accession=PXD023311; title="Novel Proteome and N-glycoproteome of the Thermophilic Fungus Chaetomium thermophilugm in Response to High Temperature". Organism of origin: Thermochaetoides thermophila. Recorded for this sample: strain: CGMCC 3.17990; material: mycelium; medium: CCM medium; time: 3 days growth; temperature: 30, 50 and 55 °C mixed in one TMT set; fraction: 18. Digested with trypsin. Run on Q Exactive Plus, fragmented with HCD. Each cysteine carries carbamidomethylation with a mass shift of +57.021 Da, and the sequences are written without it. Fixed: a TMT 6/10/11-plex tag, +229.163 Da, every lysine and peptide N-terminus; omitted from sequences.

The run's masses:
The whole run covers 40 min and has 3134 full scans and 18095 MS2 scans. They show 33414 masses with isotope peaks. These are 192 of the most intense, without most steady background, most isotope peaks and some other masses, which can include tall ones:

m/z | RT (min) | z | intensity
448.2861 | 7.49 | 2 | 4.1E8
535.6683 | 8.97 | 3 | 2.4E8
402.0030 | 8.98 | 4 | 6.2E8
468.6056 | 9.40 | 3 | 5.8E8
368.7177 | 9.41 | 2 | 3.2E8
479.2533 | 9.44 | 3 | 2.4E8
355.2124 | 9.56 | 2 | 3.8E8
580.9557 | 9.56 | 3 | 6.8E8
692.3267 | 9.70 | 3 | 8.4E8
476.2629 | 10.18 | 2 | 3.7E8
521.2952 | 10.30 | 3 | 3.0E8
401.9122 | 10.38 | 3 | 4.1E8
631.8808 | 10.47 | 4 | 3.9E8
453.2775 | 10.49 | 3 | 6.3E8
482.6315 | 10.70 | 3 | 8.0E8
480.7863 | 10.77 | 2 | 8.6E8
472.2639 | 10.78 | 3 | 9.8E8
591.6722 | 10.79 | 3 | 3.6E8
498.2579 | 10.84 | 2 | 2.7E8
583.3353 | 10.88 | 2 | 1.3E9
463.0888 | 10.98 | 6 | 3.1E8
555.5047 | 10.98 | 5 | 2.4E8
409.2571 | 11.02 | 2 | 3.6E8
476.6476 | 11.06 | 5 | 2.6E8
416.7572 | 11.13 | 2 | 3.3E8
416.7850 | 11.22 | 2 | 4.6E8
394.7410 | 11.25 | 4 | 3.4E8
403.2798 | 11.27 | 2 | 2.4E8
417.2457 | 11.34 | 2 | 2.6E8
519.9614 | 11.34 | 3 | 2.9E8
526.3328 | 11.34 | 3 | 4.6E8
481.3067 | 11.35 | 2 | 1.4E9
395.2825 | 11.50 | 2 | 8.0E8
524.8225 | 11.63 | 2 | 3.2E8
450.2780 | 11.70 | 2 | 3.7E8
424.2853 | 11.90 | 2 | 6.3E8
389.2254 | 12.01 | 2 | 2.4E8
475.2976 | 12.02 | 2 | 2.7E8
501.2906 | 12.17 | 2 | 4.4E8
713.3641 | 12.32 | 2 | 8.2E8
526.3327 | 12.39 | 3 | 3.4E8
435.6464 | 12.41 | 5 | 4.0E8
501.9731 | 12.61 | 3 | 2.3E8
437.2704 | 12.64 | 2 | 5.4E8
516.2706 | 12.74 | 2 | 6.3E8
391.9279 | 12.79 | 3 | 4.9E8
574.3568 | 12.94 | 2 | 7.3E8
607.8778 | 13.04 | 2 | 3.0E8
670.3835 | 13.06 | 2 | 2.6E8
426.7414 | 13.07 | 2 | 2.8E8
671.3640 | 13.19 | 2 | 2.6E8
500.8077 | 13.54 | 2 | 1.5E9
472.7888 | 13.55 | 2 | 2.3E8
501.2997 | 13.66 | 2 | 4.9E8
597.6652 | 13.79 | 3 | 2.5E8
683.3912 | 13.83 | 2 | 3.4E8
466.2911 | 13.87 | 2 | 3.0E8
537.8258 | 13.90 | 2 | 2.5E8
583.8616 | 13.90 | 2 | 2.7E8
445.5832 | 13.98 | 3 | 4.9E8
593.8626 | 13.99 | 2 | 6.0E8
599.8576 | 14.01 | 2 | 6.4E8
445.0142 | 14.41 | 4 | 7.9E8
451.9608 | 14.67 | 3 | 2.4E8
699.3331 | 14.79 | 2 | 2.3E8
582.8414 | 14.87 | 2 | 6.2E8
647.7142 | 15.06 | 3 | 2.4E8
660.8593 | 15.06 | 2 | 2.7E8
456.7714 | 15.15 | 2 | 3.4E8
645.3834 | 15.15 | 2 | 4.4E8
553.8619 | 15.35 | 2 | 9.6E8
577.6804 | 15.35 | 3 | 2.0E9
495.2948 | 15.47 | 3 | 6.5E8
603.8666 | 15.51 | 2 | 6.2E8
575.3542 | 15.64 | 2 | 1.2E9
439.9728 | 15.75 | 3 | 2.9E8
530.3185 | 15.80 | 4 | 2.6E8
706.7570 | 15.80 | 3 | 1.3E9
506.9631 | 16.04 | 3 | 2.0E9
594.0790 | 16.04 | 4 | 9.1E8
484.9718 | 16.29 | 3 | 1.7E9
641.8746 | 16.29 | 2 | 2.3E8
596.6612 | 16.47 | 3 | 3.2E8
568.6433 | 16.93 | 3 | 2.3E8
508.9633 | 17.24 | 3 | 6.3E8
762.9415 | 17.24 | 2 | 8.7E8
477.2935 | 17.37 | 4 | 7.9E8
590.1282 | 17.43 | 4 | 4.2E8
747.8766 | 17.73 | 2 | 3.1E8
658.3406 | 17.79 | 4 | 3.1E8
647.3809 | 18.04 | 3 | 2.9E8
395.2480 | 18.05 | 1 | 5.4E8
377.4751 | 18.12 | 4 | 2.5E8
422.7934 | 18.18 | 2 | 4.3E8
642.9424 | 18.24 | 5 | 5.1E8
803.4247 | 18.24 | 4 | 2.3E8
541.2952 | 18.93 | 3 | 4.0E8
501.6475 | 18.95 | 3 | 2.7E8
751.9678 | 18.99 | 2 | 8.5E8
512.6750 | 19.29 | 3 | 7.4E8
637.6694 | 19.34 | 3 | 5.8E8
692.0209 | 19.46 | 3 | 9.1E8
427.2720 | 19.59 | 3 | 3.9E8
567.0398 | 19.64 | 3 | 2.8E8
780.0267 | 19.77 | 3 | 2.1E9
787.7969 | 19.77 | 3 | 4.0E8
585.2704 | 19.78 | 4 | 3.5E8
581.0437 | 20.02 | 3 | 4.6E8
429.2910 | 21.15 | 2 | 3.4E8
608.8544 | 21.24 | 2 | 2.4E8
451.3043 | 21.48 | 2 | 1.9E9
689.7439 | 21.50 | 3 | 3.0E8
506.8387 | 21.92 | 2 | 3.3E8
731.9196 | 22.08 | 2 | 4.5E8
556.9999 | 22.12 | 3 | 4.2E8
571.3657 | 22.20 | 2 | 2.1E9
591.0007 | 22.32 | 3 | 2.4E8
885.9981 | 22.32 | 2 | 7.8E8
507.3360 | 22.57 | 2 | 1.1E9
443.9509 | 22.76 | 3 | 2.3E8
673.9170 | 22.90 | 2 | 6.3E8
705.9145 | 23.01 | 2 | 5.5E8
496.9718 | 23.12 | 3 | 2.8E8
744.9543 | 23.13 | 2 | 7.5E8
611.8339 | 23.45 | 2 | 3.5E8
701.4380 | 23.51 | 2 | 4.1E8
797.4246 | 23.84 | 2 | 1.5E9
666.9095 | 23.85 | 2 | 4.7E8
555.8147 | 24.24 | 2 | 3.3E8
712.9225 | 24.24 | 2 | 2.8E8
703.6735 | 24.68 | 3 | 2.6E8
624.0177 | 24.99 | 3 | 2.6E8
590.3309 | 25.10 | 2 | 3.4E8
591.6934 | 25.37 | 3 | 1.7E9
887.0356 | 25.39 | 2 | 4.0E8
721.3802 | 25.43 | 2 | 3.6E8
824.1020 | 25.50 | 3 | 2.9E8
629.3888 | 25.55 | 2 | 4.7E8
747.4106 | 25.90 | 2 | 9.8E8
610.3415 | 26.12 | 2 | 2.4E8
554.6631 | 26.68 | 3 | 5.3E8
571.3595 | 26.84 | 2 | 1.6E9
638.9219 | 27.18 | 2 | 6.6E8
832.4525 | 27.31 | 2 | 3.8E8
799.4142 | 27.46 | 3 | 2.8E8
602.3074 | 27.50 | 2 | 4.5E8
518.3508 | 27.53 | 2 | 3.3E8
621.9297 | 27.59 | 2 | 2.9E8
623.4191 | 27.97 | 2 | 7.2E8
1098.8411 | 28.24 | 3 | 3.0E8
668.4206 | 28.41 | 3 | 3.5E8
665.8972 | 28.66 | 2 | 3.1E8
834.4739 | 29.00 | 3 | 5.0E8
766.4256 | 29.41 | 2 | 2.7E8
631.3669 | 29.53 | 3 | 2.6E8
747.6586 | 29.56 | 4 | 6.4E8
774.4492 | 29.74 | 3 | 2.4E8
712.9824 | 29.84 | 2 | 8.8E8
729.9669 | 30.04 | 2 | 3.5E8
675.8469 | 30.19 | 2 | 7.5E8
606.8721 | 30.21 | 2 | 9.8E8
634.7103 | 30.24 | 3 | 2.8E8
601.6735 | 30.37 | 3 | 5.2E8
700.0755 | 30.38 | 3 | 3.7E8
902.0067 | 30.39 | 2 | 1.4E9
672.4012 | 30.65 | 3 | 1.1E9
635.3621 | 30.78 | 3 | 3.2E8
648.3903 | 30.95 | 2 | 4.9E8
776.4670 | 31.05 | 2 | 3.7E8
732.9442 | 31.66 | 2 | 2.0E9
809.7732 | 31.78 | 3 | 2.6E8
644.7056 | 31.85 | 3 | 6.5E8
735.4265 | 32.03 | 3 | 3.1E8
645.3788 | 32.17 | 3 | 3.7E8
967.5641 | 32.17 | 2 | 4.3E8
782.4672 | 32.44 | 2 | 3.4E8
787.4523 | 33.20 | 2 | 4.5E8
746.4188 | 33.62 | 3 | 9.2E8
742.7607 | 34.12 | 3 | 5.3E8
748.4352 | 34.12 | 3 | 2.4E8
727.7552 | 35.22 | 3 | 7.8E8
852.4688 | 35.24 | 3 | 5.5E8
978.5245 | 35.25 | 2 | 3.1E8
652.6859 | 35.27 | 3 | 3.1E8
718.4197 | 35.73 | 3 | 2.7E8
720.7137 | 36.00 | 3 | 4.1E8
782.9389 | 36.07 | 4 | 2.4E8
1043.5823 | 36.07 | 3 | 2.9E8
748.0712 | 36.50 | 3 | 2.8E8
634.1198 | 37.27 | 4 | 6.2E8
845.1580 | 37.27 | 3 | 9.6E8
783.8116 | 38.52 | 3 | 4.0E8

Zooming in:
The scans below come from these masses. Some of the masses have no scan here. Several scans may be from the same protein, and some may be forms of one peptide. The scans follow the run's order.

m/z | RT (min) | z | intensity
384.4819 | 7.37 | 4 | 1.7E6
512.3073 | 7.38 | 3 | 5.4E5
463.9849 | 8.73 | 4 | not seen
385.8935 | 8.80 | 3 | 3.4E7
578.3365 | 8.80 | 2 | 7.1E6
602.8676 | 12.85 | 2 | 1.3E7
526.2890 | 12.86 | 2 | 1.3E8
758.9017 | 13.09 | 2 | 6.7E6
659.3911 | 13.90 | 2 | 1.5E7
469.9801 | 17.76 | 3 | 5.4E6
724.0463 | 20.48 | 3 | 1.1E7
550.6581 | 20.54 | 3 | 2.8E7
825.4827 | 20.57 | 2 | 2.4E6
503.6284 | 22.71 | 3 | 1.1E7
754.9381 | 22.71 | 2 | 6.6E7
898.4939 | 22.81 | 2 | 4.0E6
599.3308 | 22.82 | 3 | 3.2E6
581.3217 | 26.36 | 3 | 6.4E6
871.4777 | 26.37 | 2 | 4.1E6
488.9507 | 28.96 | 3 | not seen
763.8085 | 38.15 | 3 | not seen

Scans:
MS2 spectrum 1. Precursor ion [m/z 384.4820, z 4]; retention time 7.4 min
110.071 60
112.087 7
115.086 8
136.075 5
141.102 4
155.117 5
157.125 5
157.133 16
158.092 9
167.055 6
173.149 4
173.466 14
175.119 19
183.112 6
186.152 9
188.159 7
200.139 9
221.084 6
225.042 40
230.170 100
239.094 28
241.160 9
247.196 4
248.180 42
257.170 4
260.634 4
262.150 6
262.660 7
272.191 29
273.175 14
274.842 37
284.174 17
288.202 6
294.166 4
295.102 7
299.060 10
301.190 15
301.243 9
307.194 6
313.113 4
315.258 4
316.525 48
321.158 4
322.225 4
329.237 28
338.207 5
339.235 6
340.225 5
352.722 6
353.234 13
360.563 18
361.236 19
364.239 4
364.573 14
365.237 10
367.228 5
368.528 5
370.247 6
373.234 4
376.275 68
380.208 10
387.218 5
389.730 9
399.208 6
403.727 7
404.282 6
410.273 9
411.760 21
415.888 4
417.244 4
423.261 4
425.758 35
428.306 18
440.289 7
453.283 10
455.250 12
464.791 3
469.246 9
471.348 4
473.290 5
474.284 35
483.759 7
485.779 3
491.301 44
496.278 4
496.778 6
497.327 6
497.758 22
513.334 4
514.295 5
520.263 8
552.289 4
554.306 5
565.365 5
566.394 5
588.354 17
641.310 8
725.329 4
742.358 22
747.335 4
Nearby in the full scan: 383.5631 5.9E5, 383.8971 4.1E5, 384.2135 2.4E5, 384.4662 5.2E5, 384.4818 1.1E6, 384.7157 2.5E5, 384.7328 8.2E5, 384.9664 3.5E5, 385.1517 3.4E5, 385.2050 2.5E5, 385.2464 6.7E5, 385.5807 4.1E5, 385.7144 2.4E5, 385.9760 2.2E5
Fragment matches: [(376.275, "y1"), (491.301, "y2"), (588.354, "y3"), (485.779, "y6++"), (554.306, "y7++"), (329.237, "b1"), (428.306, "b2"), (565.365, "b3"), (361.236, "b4++"), (241.160, "b4+++"), (425.758, "b5++"), (284.174, "b5+++"), (474.284, "b6++"), (316.525, "b6+++"), (387.218, "b8+++"), (473.290, "y2-H2O"), (352.722, "b4-NH3++"), (417.244, "b5-NH3++"), (514.295, "b7-NH3++"), (301.243, "a1"), (520.263, "int(HREP)"), (110.071, "immonium H"), (112.087, "immonium R-NH3"), (230.170, "tag ion")]
Peptide matches:
#1 VVHREPPDK | high, 99%
Protein: arginyltransferase (CTHT_0005730, G0RY79, Chaetomium thermophilum)

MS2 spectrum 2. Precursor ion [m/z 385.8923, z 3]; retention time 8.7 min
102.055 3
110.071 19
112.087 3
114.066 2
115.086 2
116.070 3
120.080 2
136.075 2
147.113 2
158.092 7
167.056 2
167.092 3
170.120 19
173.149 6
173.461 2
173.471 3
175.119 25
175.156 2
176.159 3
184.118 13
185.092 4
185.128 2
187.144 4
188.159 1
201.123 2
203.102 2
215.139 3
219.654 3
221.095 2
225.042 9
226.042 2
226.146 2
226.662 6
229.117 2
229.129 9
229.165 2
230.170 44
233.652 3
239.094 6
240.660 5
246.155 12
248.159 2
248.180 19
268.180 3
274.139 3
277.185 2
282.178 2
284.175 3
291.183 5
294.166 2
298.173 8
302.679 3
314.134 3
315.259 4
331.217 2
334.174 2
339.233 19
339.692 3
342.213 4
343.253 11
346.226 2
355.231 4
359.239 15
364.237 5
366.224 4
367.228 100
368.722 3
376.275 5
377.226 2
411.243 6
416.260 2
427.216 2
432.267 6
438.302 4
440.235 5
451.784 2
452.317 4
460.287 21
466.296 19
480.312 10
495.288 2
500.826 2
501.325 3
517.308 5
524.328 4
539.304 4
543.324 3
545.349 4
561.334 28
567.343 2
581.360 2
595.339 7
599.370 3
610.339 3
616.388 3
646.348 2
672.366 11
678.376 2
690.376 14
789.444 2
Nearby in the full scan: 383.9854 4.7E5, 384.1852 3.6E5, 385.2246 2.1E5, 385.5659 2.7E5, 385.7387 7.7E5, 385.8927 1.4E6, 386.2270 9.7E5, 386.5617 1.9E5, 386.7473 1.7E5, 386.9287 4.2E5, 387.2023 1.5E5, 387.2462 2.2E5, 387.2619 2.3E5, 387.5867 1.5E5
Fragment matches: [(175.119, "y1"), (246.155, "y2"), (359.239, "y3"), (460.287, "y4"), (561.334, "y5"), (690.376, "y6"), (789.444, "y7"), (367.228, "b1"), (184.118, "b1++"), (466.296, "b2"), (233.652, "b2++"), (595.339, "b3"), (298.173, "b3++"), (158.092, "y1-NH3"), (229.129, "y2-NH3"), (342.213, "y3-NH3"), (543.324, "y5-H2O"), (672.366, "y6-H2O"), (678.376, "b4-H2O"), (339.692, "b4-H2O++"), (339.233, "a1"), (438.302, "a2"), (567.343, "a3"), (185.092, "int(TT-H2O)"), (185.128, "int(LA)"), (187.144, "int(TL-CO)"), (201.123, "int(VE-CO)"), (203.102, "int(TT)"), (215.139, "int(TL)"), (229.117, "int(VE)"), (102.055, "immonium E"), (110.071, "immonium H"), (112.087, "immonium R-NH3"), (230.170, "tag ion")]
Peptide matches:
#1 HVETTLAR | high, 99%
Protein: Alpha-1,4 glucan phosphorylase (CTHT_0039120, G0S3W5, Chaetomium thermophilum)

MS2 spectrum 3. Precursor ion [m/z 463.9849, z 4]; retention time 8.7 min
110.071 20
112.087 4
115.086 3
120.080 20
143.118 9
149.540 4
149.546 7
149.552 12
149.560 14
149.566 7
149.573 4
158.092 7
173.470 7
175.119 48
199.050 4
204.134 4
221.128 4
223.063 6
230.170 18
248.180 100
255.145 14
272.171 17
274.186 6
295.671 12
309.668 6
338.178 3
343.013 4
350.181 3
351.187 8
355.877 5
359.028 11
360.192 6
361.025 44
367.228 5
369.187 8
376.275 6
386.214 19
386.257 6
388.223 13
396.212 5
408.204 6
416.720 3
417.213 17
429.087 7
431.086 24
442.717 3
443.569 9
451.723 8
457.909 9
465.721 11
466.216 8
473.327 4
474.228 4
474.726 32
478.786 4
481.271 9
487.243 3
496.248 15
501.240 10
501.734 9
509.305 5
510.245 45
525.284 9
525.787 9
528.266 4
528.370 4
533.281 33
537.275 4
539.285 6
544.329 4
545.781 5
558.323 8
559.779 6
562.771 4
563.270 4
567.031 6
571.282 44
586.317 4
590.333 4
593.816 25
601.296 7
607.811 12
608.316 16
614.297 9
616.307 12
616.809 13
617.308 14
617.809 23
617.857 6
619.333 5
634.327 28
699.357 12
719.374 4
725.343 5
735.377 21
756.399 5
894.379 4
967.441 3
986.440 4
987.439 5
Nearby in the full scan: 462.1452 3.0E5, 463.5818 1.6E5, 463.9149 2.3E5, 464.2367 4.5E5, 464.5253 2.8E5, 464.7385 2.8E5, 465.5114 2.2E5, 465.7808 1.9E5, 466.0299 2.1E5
Fragment matches: [(175.119, "y1"), (272.171, "y2"), (386.214, "y3"), (533.281, "y4"), (634.327, "y5"), (735.377, "y6"), (367.228, "b1"), (481.271, "b2"), (309.668, "b3++"), (719.374, "b4"), (360.192, "b4++"), (417.213, "b5++"), (474.726, "b6++"), (510.245, "b7++"), (559.779, "b8++"), (158.092, "y1-NH3"), (255.145, "y2-NH3"), (369.187, "y3-NH3"), (617.308, "y5-NH3"), (351.187, "b4-H2O++"), (408.204, "b5-H2O++"), (465.721, "b6-H2O++"), (466.216, "b6-NH3++"), (501.240, "b7-H2O++"), (501.734, "b7-NH3++"), (590.333, "a3"), (110.071, "immonium H"), (112.087, "immonium R-NH3"), (120.080, "immonium F"), (230.170, "tag ion")]
Peptide matches:
#1 HNHTNN[Deamidated]AVTTFNPR | fairly high, 90%
#2 HNHTN[Deamidated]NAVTTFNPR | very low, 10%
Localization is not certain.
Protein: Putative heat shock protein (CTHT_0021290, G0S8C8, Chaetomium thermophilum)

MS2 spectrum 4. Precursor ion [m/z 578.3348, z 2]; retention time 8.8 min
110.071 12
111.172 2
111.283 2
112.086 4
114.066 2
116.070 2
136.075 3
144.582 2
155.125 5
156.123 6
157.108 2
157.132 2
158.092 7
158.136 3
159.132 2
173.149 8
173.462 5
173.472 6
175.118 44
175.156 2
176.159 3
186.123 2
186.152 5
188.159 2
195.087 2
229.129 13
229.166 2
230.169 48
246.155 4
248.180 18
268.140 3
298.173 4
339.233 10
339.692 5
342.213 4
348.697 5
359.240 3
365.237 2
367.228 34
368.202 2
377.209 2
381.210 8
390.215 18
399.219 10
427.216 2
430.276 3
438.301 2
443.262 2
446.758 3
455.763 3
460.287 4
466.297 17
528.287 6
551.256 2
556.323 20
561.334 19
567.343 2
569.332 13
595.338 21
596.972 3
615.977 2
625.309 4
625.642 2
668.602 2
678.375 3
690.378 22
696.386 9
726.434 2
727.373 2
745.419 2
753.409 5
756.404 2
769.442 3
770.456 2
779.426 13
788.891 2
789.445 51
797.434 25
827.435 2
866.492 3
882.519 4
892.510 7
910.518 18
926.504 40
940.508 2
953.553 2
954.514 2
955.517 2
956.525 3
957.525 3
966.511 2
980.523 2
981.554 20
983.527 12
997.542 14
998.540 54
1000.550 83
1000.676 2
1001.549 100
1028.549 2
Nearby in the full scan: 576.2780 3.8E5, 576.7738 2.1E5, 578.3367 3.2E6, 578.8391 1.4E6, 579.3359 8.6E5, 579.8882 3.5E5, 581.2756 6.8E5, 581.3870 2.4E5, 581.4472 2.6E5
Same neutral mass as scan 2, at another charge and at about the same time. Recurring here: scan 2's b3, y1, y2, y3, y4, y5, y6 and y7.
Fragment matches: [(175.118, "y1"), (246.155, "y2"), (359.240, "y3"), (460.287, "y4"), (561.334, "y5"), (690.378, "y6"), (789.445, "y7"), (367.228, "b1"), (466.297, "b2"), (595.338, "b3"), (696.386, "b4"), (348.697, "b4++"), (797.434, "b5"), (399.219, "b5++"), (910.518, "b6"), (455.763, "b6++"), (981.554, "b7"), (157.108, "y1-H2O"), (158.092, "y1-NH3"), (229.129, "y2-NH3"), (342.213, "y3-NH3"), (443.262, "y4-NH3"), (678.375, "b4-H2O"), (339.692, "b4-H2O++"), (779.426, "b5-H2O"), (390.215, "b5-H2O++"), (892.510, "b6-H2O"), (446.758, "b6-H2O++"), (339.233, "a1"), (438.301, "a2"), (567.343, "a3"), (769.442, "a5"), (882.519, "a6"), (953.553, "a7"), (569.332, "prec-H2O++"), (110.071, "immonium H"), (112.086, "immonium R-NH3"), (230.169, "tag ion")]
Peptide matches:
#1 HVETTLAR | high, 99%
Protein: Alpha-1,4 glucan phosphorylase (CTHT_0039120, G0S3W5, Chaetomium thermophilum)

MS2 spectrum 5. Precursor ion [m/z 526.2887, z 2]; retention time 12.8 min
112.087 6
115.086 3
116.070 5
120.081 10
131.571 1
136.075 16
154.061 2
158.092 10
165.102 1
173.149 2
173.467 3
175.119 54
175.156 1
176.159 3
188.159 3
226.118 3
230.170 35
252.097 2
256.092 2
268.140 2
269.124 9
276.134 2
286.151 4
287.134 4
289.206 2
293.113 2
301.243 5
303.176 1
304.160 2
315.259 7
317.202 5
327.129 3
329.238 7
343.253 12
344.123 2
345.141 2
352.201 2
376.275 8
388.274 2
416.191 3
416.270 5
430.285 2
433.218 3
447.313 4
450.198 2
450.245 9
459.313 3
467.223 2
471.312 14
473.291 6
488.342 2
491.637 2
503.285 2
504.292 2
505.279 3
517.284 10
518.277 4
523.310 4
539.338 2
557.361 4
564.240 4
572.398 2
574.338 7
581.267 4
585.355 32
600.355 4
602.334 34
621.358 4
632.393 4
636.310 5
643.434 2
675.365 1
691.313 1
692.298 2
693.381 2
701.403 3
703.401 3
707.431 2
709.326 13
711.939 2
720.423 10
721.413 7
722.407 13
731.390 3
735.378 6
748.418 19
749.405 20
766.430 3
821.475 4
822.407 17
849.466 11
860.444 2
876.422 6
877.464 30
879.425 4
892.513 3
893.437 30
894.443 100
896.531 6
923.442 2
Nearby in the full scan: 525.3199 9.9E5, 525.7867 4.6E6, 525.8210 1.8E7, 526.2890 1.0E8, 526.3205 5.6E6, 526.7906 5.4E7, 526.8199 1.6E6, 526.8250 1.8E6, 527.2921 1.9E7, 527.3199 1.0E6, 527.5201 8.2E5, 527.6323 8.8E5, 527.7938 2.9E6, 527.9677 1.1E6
Fragment matches: [(175.119, "y1"), (303.176, "y2"), (450.245, "y3"), (636.310, "y5"), (735.378, "y6"), (317.202, "b1"), (416.270, "b2"), (473.291, "b3"), (602.334, "b4"), (749.405, "b5"), (877.464, "b6"), (158.092, "y1-NH3"), (286.151, "y2-NH3"), (433.218, "y3-NH3"), (731.390, "b5-H2O"), (289.206, "a1"), (388.274, "a2"), (574.338, "a4"), (849.466, "a6"), (517.284, "prec-H2O++"), (112.087, "immonium R-NH3"), (120.081, "immonium F"), (230.170, "tag ion")]
Peptide matches:
#1 SVGEFQR | high, 99%
Protein: Putative heat shock protein (CTHT_0021290, G0S8C8, Chaetomium thermophilum)

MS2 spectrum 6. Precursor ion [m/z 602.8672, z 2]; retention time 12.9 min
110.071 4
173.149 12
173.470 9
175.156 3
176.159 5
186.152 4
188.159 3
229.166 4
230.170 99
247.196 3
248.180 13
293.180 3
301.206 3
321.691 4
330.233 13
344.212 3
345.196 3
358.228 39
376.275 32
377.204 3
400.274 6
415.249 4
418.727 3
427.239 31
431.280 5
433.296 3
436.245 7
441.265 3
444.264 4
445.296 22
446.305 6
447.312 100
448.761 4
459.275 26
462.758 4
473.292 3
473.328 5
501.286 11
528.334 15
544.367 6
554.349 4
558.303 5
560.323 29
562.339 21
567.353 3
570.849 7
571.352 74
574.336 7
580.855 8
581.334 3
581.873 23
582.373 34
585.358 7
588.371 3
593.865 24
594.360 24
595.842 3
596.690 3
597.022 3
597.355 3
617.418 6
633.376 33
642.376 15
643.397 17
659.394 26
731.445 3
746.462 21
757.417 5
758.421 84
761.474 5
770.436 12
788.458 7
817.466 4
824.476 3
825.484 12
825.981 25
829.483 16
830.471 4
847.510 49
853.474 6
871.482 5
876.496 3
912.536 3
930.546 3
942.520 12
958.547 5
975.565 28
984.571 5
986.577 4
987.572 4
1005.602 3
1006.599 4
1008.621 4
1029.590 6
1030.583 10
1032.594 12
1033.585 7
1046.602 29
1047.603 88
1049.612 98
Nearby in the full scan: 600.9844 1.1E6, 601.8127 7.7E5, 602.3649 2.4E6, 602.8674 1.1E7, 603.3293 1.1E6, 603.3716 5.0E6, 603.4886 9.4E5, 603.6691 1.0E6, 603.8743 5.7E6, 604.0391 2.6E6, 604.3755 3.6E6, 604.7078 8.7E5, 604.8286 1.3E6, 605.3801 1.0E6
Fragment matches: [(376.275, "y1"), (447.312, "y2"), (562.339, "y3"), (633.376, "y4"), (746.462, "y5"), (847.510, "y6"), (358.228, "b1"), (459.275, "b2"), (643.397, "b4"), (758.421, "b5"), (415.249, "y6-H2O++"), (441.265, "b2-H2O"), (554.349, "b3-H2O"), (330.233, "a1"), (431.280, "a2"), (544.367, "a3"), (593.865, "prec-H2O++"), (594.360, "prec-NH3++"), (230.170, "tag ion")]
Peptide matches:
#1 QTLADAK | high, 99%
Protein: Alpha-1,4 glucan phosphorylase (CTHT_0039120, G0S3W5, Chaetomium thermophilum)

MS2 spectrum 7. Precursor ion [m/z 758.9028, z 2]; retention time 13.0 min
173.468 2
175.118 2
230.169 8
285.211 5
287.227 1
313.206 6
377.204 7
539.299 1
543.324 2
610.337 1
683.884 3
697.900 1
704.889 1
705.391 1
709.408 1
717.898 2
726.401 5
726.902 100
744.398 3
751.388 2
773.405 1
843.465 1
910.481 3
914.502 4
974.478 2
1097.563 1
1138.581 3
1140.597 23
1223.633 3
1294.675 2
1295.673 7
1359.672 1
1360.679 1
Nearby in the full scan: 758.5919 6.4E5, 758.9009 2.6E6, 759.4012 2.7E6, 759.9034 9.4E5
Fragment matches: [(175.118, "y1"), (543.324, "y5"), (744.398, "y7"), (843.465, "y8"), (914.502, "y9"), (1140.597, "y11"), (377.204, "b1"), (773.405, "b5"), (974.478, "b7"), (539.299, "b3-CH4SO"), (610.337, "b4-CH4SO"), (709.408, "b5-CH4SO"), (910.481, "b7-CH4SO"), (726.902, "prec-CH4SO++"), (230.169, "tag ion")]
Peptide matches:
#1 M[Oxidation]PEAVSNPTLGR | high, 99%
Protein: Uncharacterized protein (CTHT_0071690, G0SFQ1, Chaetomium thermophilum)

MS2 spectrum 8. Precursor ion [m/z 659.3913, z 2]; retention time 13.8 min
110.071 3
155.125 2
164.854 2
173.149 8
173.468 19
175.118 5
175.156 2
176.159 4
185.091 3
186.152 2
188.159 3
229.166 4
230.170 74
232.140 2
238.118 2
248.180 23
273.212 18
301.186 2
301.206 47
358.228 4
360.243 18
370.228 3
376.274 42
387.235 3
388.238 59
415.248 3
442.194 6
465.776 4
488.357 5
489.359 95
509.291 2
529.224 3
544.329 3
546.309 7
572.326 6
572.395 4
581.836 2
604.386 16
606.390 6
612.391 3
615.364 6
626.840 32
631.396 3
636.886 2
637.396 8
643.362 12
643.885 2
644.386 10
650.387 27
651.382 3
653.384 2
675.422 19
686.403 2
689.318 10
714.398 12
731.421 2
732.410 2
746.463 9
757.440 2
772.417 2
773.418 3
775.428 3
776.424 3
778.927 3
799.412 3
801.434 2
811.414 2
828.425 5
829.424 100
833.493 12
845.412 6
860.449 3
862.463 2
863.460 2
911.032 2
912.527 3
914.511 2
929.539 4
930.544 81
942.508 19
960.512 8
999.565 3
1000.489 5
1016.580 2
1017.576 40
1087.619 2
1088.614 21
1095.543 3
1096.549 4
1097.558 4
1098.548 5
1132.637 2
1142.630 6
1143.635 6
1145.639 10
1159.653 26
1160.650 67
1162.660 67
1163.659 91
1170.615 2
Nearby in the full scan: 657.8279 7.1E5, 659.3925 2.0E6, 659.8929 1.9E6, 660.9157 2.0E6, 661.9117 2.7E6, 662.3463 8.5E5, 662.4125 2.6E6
Fragment matches: [(376.274, "y1"), (489.359, "y2"), (604.386, "y3"), (675.422, "y4"), (746.463, "y5"), (1017.576, "y8"), (509.291, "y8++"), (301.206, "b1"), (358.228, "b2"), (572.326, "b4"), (643.362, "b5"), (714.398, "b6"), (829.424, "b7"), (942.508, "b8"), (999.565, "y8-H2O"), (811.414, "b7-H2O"), (273.212, "a1"), (544.329, "a4"), (615.364, "a5"), (686.403, "a6"), (801.434, "a7"), (914.511, "a8"), (650.387, "prec-H2O++"), (230.170, "tag ion")]
Peptide matches:
#1 AGVDAADIK | medium, 75%

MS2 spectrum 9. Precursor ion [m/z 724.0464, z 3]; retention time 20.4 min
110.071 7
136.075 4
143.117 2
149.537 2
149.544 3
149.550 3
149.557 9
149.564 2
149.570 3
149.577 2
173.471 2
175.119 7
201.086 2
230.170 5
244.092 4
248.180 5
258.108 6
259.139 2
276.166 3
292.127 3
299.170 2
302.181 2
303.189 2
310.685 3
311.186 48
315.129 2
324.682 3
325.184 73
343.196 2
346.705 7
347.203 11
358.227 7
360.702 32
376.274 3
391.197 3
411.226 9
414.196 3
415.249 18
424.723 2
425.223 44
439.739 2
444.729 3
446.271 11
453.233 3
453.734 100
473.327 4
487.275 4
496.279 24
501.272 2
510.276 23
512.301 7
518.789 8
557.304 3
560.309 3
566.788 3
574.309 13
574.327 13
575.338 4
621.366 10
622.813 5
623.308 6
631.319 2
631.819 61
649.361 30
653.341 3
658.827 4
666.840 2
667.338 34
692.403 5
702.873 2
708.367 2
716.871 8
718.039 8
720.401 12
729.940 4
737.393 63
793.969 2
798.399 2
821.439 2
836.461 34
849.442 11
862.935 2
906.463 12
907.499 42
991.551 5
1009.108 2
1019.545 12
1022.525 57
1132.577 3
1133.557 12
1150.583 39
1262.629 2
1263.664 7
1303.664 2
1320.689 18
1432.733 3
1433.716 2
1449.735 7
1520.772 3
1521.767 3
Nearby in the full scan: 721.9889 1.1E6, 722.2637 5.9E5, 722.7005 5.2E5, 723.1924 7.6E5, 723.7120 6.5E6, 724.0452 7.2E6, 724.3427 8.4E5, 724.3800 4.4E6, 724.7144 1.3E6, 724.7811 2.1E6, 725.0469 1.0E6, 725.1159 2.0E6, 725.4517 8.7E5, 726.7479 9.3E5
Fragment matches: [(175.119, "y1"), (276.166, "y2"), (347.203, "y3"), (446.271, "y4"), (574.327, "y5"), (737.393, "y6"), (836.461, "y7"), (907.499, "y8"), (1022.525, "y9"), (1150.583, "y10"), (1263.664, "y11"), (1320.689, "y12"), (1449.735, "y13"), (1520.772, "y14"), (358.227, "b1"), (415.249, "b2"), (512.301, "b3"), (649.361, "b4"), (325.184, "b4++"), (720.401, "b5"), (360.702, "b5++"), (849.442, "b6"), (425.223, "b6++"), (906.463, "b7"), (453.734, "b7++"), (1019.545, "b8"), (510.276, "b8++"), (574.309, "b9++"), (1262.629, "b10"), (631.819, "b10++"), (667.338, "b11++"), (1432.733, "b12"), (716.871, "b12++"), (798.399, "b13++"), (259.139, "y2-NH3"), (557.304, "y5-NH3"), (1132.577, "y10-H2O"), (1133.557, "y10-NH3"), (566.788, "y10-H2O++"), (1303.664, "y12-NH3"), (444.729, "b7-H2O++"), (501.272, "b8-H2O++"), (622.813, "b10-H2O++"), (623.308, "b10-NH3++"), (658.827, "b11-NH3++"), (621.366, "a4"), (692.403, "a5"), (991.551, "a8"), (718.039, "prec-NH3+++"), (201.086, "int(AE)"), (244.092, "int(QD)"), (258.108, "int(AEG)"), (292.127, "int(YQ)"), (299.170, "int(GLQ)"), (315.129, "int(QDA)"), (391.197, "int(VYQ)"), (414.196, "int(GLQD)"), (110.071, "immonium H"), (136.075, "immonium Y"), (230.170, "tag ion"), (1521.767, "y14 13C")]
Peptide matches:
#1 QGPHAEGLQDAVYQVATR as its M+1 isotope | high, 99%
Protein: Uncharacterized protein (CTHT_0071690, G0SFQ1, Chaetomium thermophilum)

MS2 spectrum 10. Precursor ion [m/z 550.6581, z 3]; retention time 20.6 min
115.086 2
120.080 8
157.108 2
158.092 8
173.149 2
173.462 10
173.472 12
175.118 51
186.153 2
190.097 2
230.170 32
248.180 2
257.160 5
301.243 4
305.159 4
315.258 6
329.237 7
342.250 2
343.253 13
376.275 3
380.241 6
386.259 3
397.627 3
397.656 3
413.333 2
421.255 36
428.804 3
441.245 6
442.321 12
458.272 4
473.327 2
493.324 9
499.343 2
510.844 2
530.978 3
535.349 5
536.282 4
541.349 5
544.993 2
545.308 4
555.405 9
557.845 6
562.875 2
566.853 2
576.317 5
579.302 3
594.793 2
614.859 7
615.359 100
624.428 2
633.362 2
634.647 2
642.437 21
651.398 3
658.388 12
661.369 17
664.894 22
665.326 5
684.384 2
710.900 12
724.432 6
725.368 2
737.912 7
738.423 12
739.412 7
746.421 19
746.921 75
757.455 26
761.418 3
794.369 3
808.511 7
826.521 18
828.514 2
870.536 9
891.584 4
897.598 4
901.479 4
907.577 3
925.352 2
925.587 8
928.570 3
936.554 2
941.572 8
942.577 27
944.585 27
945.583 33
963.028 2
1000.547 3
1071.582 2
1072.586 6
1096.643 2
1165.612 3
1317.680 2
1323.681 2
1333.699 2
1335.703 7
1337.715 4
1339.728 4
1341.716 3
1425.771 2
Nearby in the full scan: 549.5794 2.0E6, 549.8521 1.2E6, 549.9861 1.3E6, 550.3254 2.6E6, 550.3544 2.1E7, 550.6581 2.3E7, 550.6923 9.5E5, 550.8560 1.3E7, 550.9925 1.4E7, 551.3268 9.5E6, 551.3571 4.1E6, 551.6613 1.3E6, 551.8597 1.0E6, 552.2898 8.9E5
Fragment matches: [(175.118, "y1"), (421.255, "y3"), (536.282, "y4"), (665.326, "y5"), (794.369, "y6"), (576.317, "y7++"), (661.369, "y9++"), (441.245, "y9+++"), (329.237, "b1"), (386.259, "b2"), (499.343, "b3"), (428.804, "b4++"), (493.324, "b5++"), (557.845, "b6++"), (615.359, "b7++"), (664.894, "b8++"), (738.423, "b9++"), (157.108, "y1-H2O"), (158.092, "y1-NH3"), (305.159, "y2-NH3"), (301.243, "a1"), (120.080, "immonium F"), (230.170, "tag ion")]
Peptide matches:
#1 VGLKEEDVFR | high, 99%
Protein: Uncharacterized protein (CTHT_0071690, G0SFQ1, Chaetomium thermophilum)

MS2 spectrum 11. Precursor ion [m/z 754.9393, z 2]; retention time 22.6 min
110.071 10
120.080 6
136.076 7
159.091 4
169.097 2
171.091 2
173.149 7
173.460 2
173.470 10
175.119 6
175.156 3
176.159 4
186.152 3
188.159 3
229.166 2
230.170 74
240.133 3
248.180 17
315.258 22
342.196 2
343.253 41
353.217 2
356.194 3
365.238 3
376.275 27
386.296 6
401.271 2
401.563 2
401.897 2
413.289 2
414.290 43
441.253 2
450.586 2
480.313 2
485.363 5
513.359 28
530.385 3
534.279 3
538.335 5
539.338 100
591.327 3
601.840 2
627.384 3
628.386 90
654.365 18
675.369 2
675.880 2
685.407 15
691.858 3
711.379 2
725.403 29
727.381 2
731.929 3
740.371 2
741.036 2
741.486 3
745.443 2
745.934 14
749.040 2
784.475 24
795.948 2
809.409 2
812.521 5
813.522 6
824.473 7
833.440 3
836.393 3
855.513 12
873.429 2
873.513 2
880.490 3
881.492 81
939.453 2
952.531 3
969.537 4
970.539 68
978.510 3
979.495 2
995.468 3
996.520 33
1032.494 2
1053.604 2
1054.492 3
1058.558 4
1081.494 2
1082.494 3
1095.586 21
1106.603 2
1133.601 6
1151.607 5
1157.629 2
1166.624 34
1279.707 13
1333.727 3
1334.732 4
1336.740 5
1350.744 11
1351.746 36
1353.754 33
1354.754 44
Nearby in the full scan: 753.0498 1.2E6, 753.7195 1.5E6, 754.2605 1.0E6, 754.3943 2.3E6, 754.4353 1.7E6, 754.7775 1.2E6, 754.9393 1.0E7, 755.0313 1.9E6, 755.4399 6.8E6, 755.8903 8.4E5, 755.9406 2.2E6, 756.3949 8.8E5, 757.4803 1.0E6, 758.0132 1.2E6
Fragment matches: [(376.275, "y1"), (539.338, "y2"), (654.365, "y3"), (725.403, "y4"), (824.473, "y5"), (881.492, "y6"), (441.253, "y6++"), (996.520, "y7"), (1095.586, "y8"), (1166.624, "y9"), (343.253, "b1"), (414.290, "b2"), (513.359, "b3"), (628.386, "b4"), (685.407, "b5"), (784.475, "b6"), (855.513, "b7"), (970.539, "b8"), (1133.601, "b9"), (978.510, "y7-H2O"), (979.495, "y7-NH3"), (952.531, "b8-H2O"), (315.258, "a1"), (386.296, "a2"), (485.363, "a3"), (745.934, "prec-H2O++"), (136.076, "immonium Y"), (230.170, "tag ion")]
Peptide matches:
#1 LAVDGVADYK | high, 99%
Protein: V-type proton ATPase subunit (CTHT_0006530, G0RYF7, Chaetomium thermophilum)

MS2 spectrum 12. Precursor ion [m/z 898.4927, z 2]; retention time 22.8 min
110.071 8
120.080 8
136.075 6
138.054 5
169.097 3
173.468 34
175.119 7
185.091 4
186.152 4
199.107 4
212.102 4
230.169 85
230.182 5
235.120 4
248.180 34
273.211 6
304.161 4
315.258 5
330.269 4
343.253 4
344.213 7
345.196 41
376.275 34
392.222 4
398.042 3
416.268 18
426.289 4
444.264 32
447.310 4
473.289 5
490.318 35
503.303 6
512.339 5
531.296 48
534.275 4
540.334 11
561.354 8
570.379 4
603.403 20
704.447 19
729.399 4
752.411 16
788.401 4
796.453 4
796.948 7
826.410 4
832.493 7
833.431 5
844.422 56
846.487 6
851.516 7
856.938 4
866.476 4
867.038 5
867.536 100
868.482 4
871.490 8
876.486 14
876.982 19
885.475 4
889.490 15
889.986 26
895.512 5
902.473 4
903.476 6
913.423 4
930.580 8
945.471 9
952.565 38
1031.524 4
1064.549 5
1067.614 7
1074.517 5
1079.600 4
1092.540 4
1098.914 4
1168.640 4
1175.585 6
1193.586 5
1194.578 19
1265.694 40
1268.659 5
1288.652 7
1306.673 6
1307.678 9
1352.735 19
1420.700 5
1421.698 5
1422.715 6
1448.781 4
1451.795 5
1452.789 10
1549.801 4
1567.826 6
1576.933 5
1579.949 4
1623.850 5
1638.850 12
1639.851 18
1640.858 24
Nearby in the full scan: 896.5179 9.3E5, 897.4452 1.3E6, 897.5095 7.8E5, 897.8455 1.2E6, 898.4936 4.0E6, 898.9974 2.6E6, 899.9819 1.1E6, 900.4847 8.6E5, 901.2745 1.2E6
Fragment matches: [(376.275, "y1"), (490.318, "y2"), (603.403, "y3"), (704.447, "y4"), (851.516, "y5"), (952.565, "y6"), (1168.640, "y8"), (1265.694, "y9"), (1352.735, "y10"), (1451.795, "y11"), (345.196, "b1"), (444.264, "b2"), (531.296, "b3"), (729.399, "b5"), (844.422, "b6"), (945.471, "b7"), (1092.540, "b8"), (1193.586, "b9"), (1306.673, "b10"), (1420.700, "b11"), (473.289, "y2-NH3"), (826.410, "b6-H2O"), (1074.517, "b8-H2O"), (1175.585, "b9-H2O"), (1288.652, "b10-H2O"), (416.268, "a2"), (503.303, "a3"), (1064.549, "a8"), (889.490, "prec-H2O++"), (889.986, "prec-NH3++"), (185.091, "int(SP)"), (199.107, "int(PT)"), (120.080, "immonium F"), (230.169, "tag ion"), (1307.678, "b10 13C"), (1421.698, "b11 13C")]
Peptide matches:
#1 DVSPTDTFTINK | high, 99%
Protein: Ubiquitin ligase activity-like protein (CTHT_0025600, G0S608, Chaetomium thermophilum)

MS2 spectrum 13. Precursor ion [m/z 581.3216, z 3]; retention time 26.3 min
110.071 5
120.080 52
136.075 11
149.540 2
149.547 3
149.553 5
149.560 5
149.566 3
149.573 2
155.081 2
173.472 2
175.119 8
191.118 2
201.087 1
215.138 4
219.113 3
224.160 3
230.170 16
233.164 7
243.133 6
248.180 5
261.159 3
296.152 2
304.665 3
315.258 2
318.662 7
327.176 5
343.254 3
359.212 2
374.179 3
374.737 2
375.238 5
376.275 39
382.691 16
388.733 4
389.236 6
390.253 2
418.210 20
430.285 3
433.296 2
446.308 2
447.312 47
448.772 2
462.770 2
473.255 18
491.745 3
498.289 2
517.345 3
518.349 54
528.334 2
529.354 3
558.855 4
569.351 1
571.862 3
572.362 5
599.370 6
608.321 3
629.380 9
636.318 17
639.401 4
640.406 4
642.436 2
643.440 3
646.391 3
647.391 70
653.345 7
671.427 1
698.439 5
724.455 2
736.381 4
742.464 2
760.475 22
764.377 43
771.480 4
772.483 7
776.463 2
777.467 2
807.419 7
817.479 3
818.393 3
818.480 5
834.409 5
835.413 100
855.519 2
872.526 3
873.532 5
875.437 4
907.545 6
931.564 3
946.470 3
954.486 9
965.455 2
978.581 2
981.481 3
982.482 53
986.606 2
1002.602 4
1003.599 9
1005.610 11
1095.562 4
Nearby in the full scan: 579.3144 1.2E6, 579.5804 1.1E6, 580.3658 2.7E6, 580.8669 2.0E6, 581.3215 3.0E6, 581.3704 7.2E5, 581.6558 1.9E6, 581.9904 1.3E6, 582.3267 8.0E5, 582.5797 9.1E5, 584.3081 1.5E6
Fragment matches: [(376.275, "y1"), (447.312, "y2"), (224.160, "y2++"), (518.349, "y3"), (647.391, "y4"), (760.475, "y5"), (907.545, "y6"), (978.581, "y7"), (359.212, "b1"), (473.255, "b2"), (636.318, "b3"), (764.377, "b4"), (835.413, "b5"), (982.482, "b6"), (1095.562, "b7"), (430.285, "y2-NH3"), (629.380, "y4-H2O"), (742.464, "y5-H2O"), (818.393, "b5-NH3"), (965.455, "b6-NH3"), (608.321, "a3"), (736.381, "a4"), (807.419, "a5"), (954.486, "a6"), (191.118, "int(AF-CO)"), (201.087, "int(EA)"), (215.138, "int(IE-CO)"), (219.113, "int(AF)"), (233.164, "int(FI-CO)"), (243.133, "int(IE)"), (261.159, "int(FI)"), (120.080, "immonium F"), (136.075, "immonium Y"), (230.170, "tag ion")]
Peptide matches:
#1 ENYQAFIEAAK | high, 99%
Protein: Putative GTPase-activating protein (CTHT_0014700, G0S1T0, Chaetomium thermophilum)
Likely interfering peptide: LSVIETLR/2 at m/z 580.37, with y1 175.119, b3 529.354, b4 642.436, b5 771.480, y7 817.479, b6 872.526

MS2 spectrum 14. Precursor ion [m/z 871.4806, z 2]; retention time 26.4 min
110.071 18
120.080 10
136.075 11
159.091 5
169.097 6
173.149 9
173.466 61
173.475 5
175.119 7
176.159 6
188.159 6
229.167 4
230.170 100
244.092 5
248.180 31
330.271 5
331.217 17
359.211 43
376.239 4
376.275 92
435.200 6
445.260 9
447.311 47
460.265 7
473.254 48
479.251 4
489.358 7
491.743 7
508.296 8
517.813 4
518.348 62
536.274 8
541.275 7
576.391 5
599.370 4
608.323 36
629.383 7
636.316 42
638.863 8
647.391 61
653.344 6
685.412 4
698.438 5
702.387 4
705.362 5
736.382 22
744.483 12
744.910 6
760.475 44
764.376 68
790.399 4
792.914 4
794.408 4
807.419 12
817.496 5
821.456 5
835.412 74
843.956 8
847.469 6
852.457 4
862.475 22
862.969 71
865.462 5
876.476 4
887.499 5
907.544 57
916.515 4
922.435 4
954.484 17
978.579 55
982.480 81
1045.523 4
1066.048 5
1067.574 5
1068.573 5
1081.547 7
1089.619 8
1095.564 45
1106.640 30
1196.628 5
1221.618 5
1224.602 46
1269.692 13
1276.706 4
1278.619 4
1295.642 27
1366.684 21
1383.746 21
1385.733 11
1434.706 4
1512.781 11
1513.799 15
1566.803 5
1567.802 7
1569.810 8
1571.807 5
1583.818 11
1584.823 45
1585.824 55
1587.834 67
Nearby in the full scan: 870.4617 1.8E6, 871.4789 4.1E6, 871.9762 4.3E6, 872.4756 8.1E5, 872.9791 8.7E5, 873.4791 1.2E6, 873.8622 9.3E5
Same neutral mass as scan 13, in a different charge state and at about the same time. Recurring here: scan 13's b7, y1, y2, y3, y4, y5, y6 and y7.
Fragment matches: [(376.275, "y1"), (447.311, "y2"), (518.348, "y3"), (647.391, "y4"), (760.475, "y5"), (907.544, "y6"), (978.579, "y7"), (1106.640, "y8"), (1269.692, "y9"), (1383.746, "y10"), (359.211, "b1"), (473.254, "b2"), (636.316, "b3"), (764.376, "b4"), (835.412, "b5"), (982.480, "b6"), (1095.564, "b7"), (1224.602, "b8"), (1295.642, "b9"), (1366.684, "b10"), (629.383, "y4-H2O"), (1089.619, "y8-NH3"), (1278.619, "b9-NH3"), (331.217, "a1"), (445.260, "a2"), (608.323, "a3"), (736.382, "a4"), (807.419, "a5"), (954.484, "a6"), (1067.574, "a7"), (862.475, "prec-H2O++"), (862.969, "prec-NH3++"), (120.080, "immonium F"), (136.075, "immonium Y"), (230.170, "tag ion"), (1068.573, "a7 13C")]
Peptide matches:
#1 ENYQAFIEAAK | high, 99%
Protein: Putative GTPase-activating protein (CTHT_0014700, G0S1T0, Chaetomium thermophilum)

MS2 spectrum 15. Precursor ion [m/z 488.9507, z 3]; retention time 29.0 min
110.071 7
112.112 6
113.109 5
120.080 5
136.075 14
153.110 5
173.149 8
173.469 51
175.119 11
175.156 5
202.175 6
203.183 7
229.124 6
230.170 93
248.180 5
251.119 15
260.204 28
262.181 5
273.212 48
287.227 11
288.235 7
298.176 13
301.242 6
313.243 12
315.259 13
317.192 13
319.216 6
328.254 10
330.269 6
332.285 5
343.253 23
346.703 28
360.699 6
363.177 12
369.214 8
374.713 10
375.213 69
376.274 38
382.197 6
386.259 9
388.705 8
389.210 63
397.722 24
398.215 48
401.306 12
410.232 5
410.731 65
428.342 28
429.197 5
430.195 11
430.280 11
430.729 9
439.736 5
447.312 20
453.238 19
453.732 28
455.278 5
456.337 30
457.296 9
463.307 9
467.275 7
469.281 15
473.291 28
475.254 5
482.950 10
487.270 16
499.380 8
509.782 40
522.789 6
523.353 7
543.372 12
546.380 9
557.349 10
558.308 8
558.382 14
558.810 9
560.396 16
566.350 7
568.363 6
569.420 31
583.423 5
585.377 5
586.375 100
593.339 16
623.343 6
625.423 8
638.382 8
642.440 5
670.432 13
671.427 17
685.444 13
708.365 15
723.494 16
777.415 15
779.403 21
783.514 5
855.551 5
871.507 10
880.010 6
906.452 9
Fragment matches: [(175.119, "y1"), (317.192, "y3"), (430.280, "y4"), (593.339, "y5"), (708.365, "y6"), (779.403, "y7"), (439.736, "y8++"), (386.259, "b2"), (473.291, "b3"), (586.375, "b4"), (685.444, "b5"), (871.507, "b7"), (430.729, "y8-H2O++"), (455.278, "b3-H2O"), (568.363, "b4-H2O"), (558.382, "a4"), (136.075, "immonium Y"), (230.170, "tag ion")]
Peptide matches:
#1 GVSLVADYIAAR as its M+1 isotope | high, 99%
Protein: Putative microtubule motor protein (CTHT_0062530, G0SE58, Chaetomium thermophilum)

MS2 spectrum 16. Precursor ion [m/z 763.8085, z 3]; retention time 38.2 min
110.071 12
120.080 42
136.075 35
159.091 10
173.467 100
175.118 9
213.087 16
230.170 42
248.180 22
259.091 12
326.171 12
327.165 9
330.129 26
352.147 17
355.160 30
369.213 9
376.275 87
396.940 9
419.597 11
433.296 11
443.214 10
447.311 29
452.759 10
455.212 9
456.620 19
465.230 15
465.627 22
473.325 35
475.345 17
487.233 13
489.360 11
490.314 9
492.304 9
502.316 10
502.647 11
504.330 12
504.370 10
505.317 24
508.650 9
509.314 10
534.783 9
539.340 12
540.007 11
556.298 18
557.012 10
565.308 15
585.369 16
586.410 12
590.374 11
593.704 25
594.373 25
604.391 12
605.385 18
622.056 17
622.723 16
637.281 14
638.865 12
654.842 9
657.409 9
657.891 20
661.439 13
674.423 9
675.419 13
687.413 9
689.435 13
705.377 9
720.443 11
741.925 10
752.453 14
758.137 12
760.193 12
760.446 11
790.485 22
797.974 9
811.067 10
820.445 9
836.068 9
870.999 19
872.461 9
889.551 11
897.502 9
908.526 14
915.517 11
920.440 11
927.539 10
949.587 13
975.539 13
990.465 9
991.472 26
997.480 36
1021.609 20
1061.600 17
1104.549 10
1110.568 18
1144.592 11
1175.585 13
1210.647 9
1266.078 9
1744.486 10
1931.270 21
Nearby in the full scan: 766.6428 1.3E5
Fragment matches: -
Peptide matches: no reliable match

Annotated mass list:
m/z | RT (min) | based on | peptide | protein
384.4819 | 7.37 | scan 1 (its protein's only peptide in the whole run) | VVHREPPDK | arginyltransferase (G0RY79) (rests on one peptide)
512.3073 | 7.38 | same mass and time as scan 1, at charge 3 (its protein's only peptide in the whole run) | VVHREPPDK | arginyltransferase (G0RY79) (rests on one peptide)
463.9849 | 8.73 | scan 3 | HNHTNN[Deamidated]AVTTFNPR (site uncertain) | Putative heat shock protein (G0S8C8)
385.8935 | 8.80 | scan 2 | HVETTLAR | Alpha-1,4 glucan phosphorylase (G0S3W5)
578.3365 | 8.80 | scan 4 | HVETTLAR | Alpha-1,4 glucan phosphorylase (G0S3W5)
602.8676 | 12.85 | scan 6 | QTLADAK | Alpha-1,4 glucan phosphorylase (G0S3W5)
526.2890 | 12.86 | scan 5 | SVGEFQR | Putative heat shock protein (G0S8C8)
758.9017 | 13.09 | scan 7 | M[Oxidation]PEAVSNPTLGR | Uncharacterized protein (G0SFQ1)
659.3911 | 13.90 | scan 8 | AGVDAADIK (uncertain) | -
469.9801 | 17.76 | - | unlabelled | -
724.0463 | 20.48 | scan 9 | QGPHAEGLQDAVYQVATR as its M+1 isotope | Uncharacterized protein (G0SFQ1)
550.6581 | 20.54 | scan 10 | VGLKEEDVFR | Uncharacterized protein (G0SFQ1)
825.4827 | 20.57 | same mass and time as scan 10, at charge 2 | VGLKEEDVFR | Uncharacterized protein (G0SFQ1)
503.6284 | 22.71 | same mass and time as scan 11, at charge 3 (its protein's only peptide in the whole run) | LAVDGVADYK | V-type proton ATPase subunit (G0RYF7) (rests on one peptide)
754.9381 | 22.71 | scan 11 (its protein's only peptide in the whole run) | LAVDGVADYK | V-type proton ATPase subunit (G0RYF7) (rests on one peptide)
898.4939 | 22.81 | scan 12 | DVSPTDTFTINK | Ubiquitin ligase activity-like protein (G0S608)
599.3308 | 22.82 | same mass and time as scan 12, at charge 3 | DVSPTDTFTINK | Ubiquitin ligase activity-like protein (G0S608)
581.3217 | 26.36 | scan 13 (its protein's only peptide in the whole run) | ENYQAFIEAAK | Putative GTPase-activating protein (G0S1T0) (rests on one peptide)
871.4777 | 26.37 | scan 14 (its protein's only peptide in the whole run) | ENYQAFIEAAK | Putative GTPase-activating protein (G0S1T0) (rests on one peptide)
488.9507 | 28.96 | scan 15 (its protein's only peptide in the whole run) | GVSLVADYIAAR as its M+1 isotope | Putative microtubule motor protein (G0SE58) (rests on one peptide)
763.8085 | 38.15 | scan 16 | unlabelled | -

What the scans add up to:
- Scans 2, 4 and 6: 2 peptides of Alpha-1,4 glucan phosphorylase (CTHT_0039120, G0S3W5, Chaetomium thermophilum). These scans cover residues 85-92 and 125-131 of its 885 residues.
- Scans 3 and 5: 2 peptides of Putative heat shock protein (CTHT_0021290, G0S8C8, Chaetomium thermophilum). These scans cover residues 56-69 and 211-217 of its 257 residues.
- Scans 7, 9 and 10: 3 peptides of Uncharacterized protein (CTHT_0071690, G0SFQ1, Chaetomium thermophilum). These scans cover residues 91-102 and 256-283 of its 395 residues.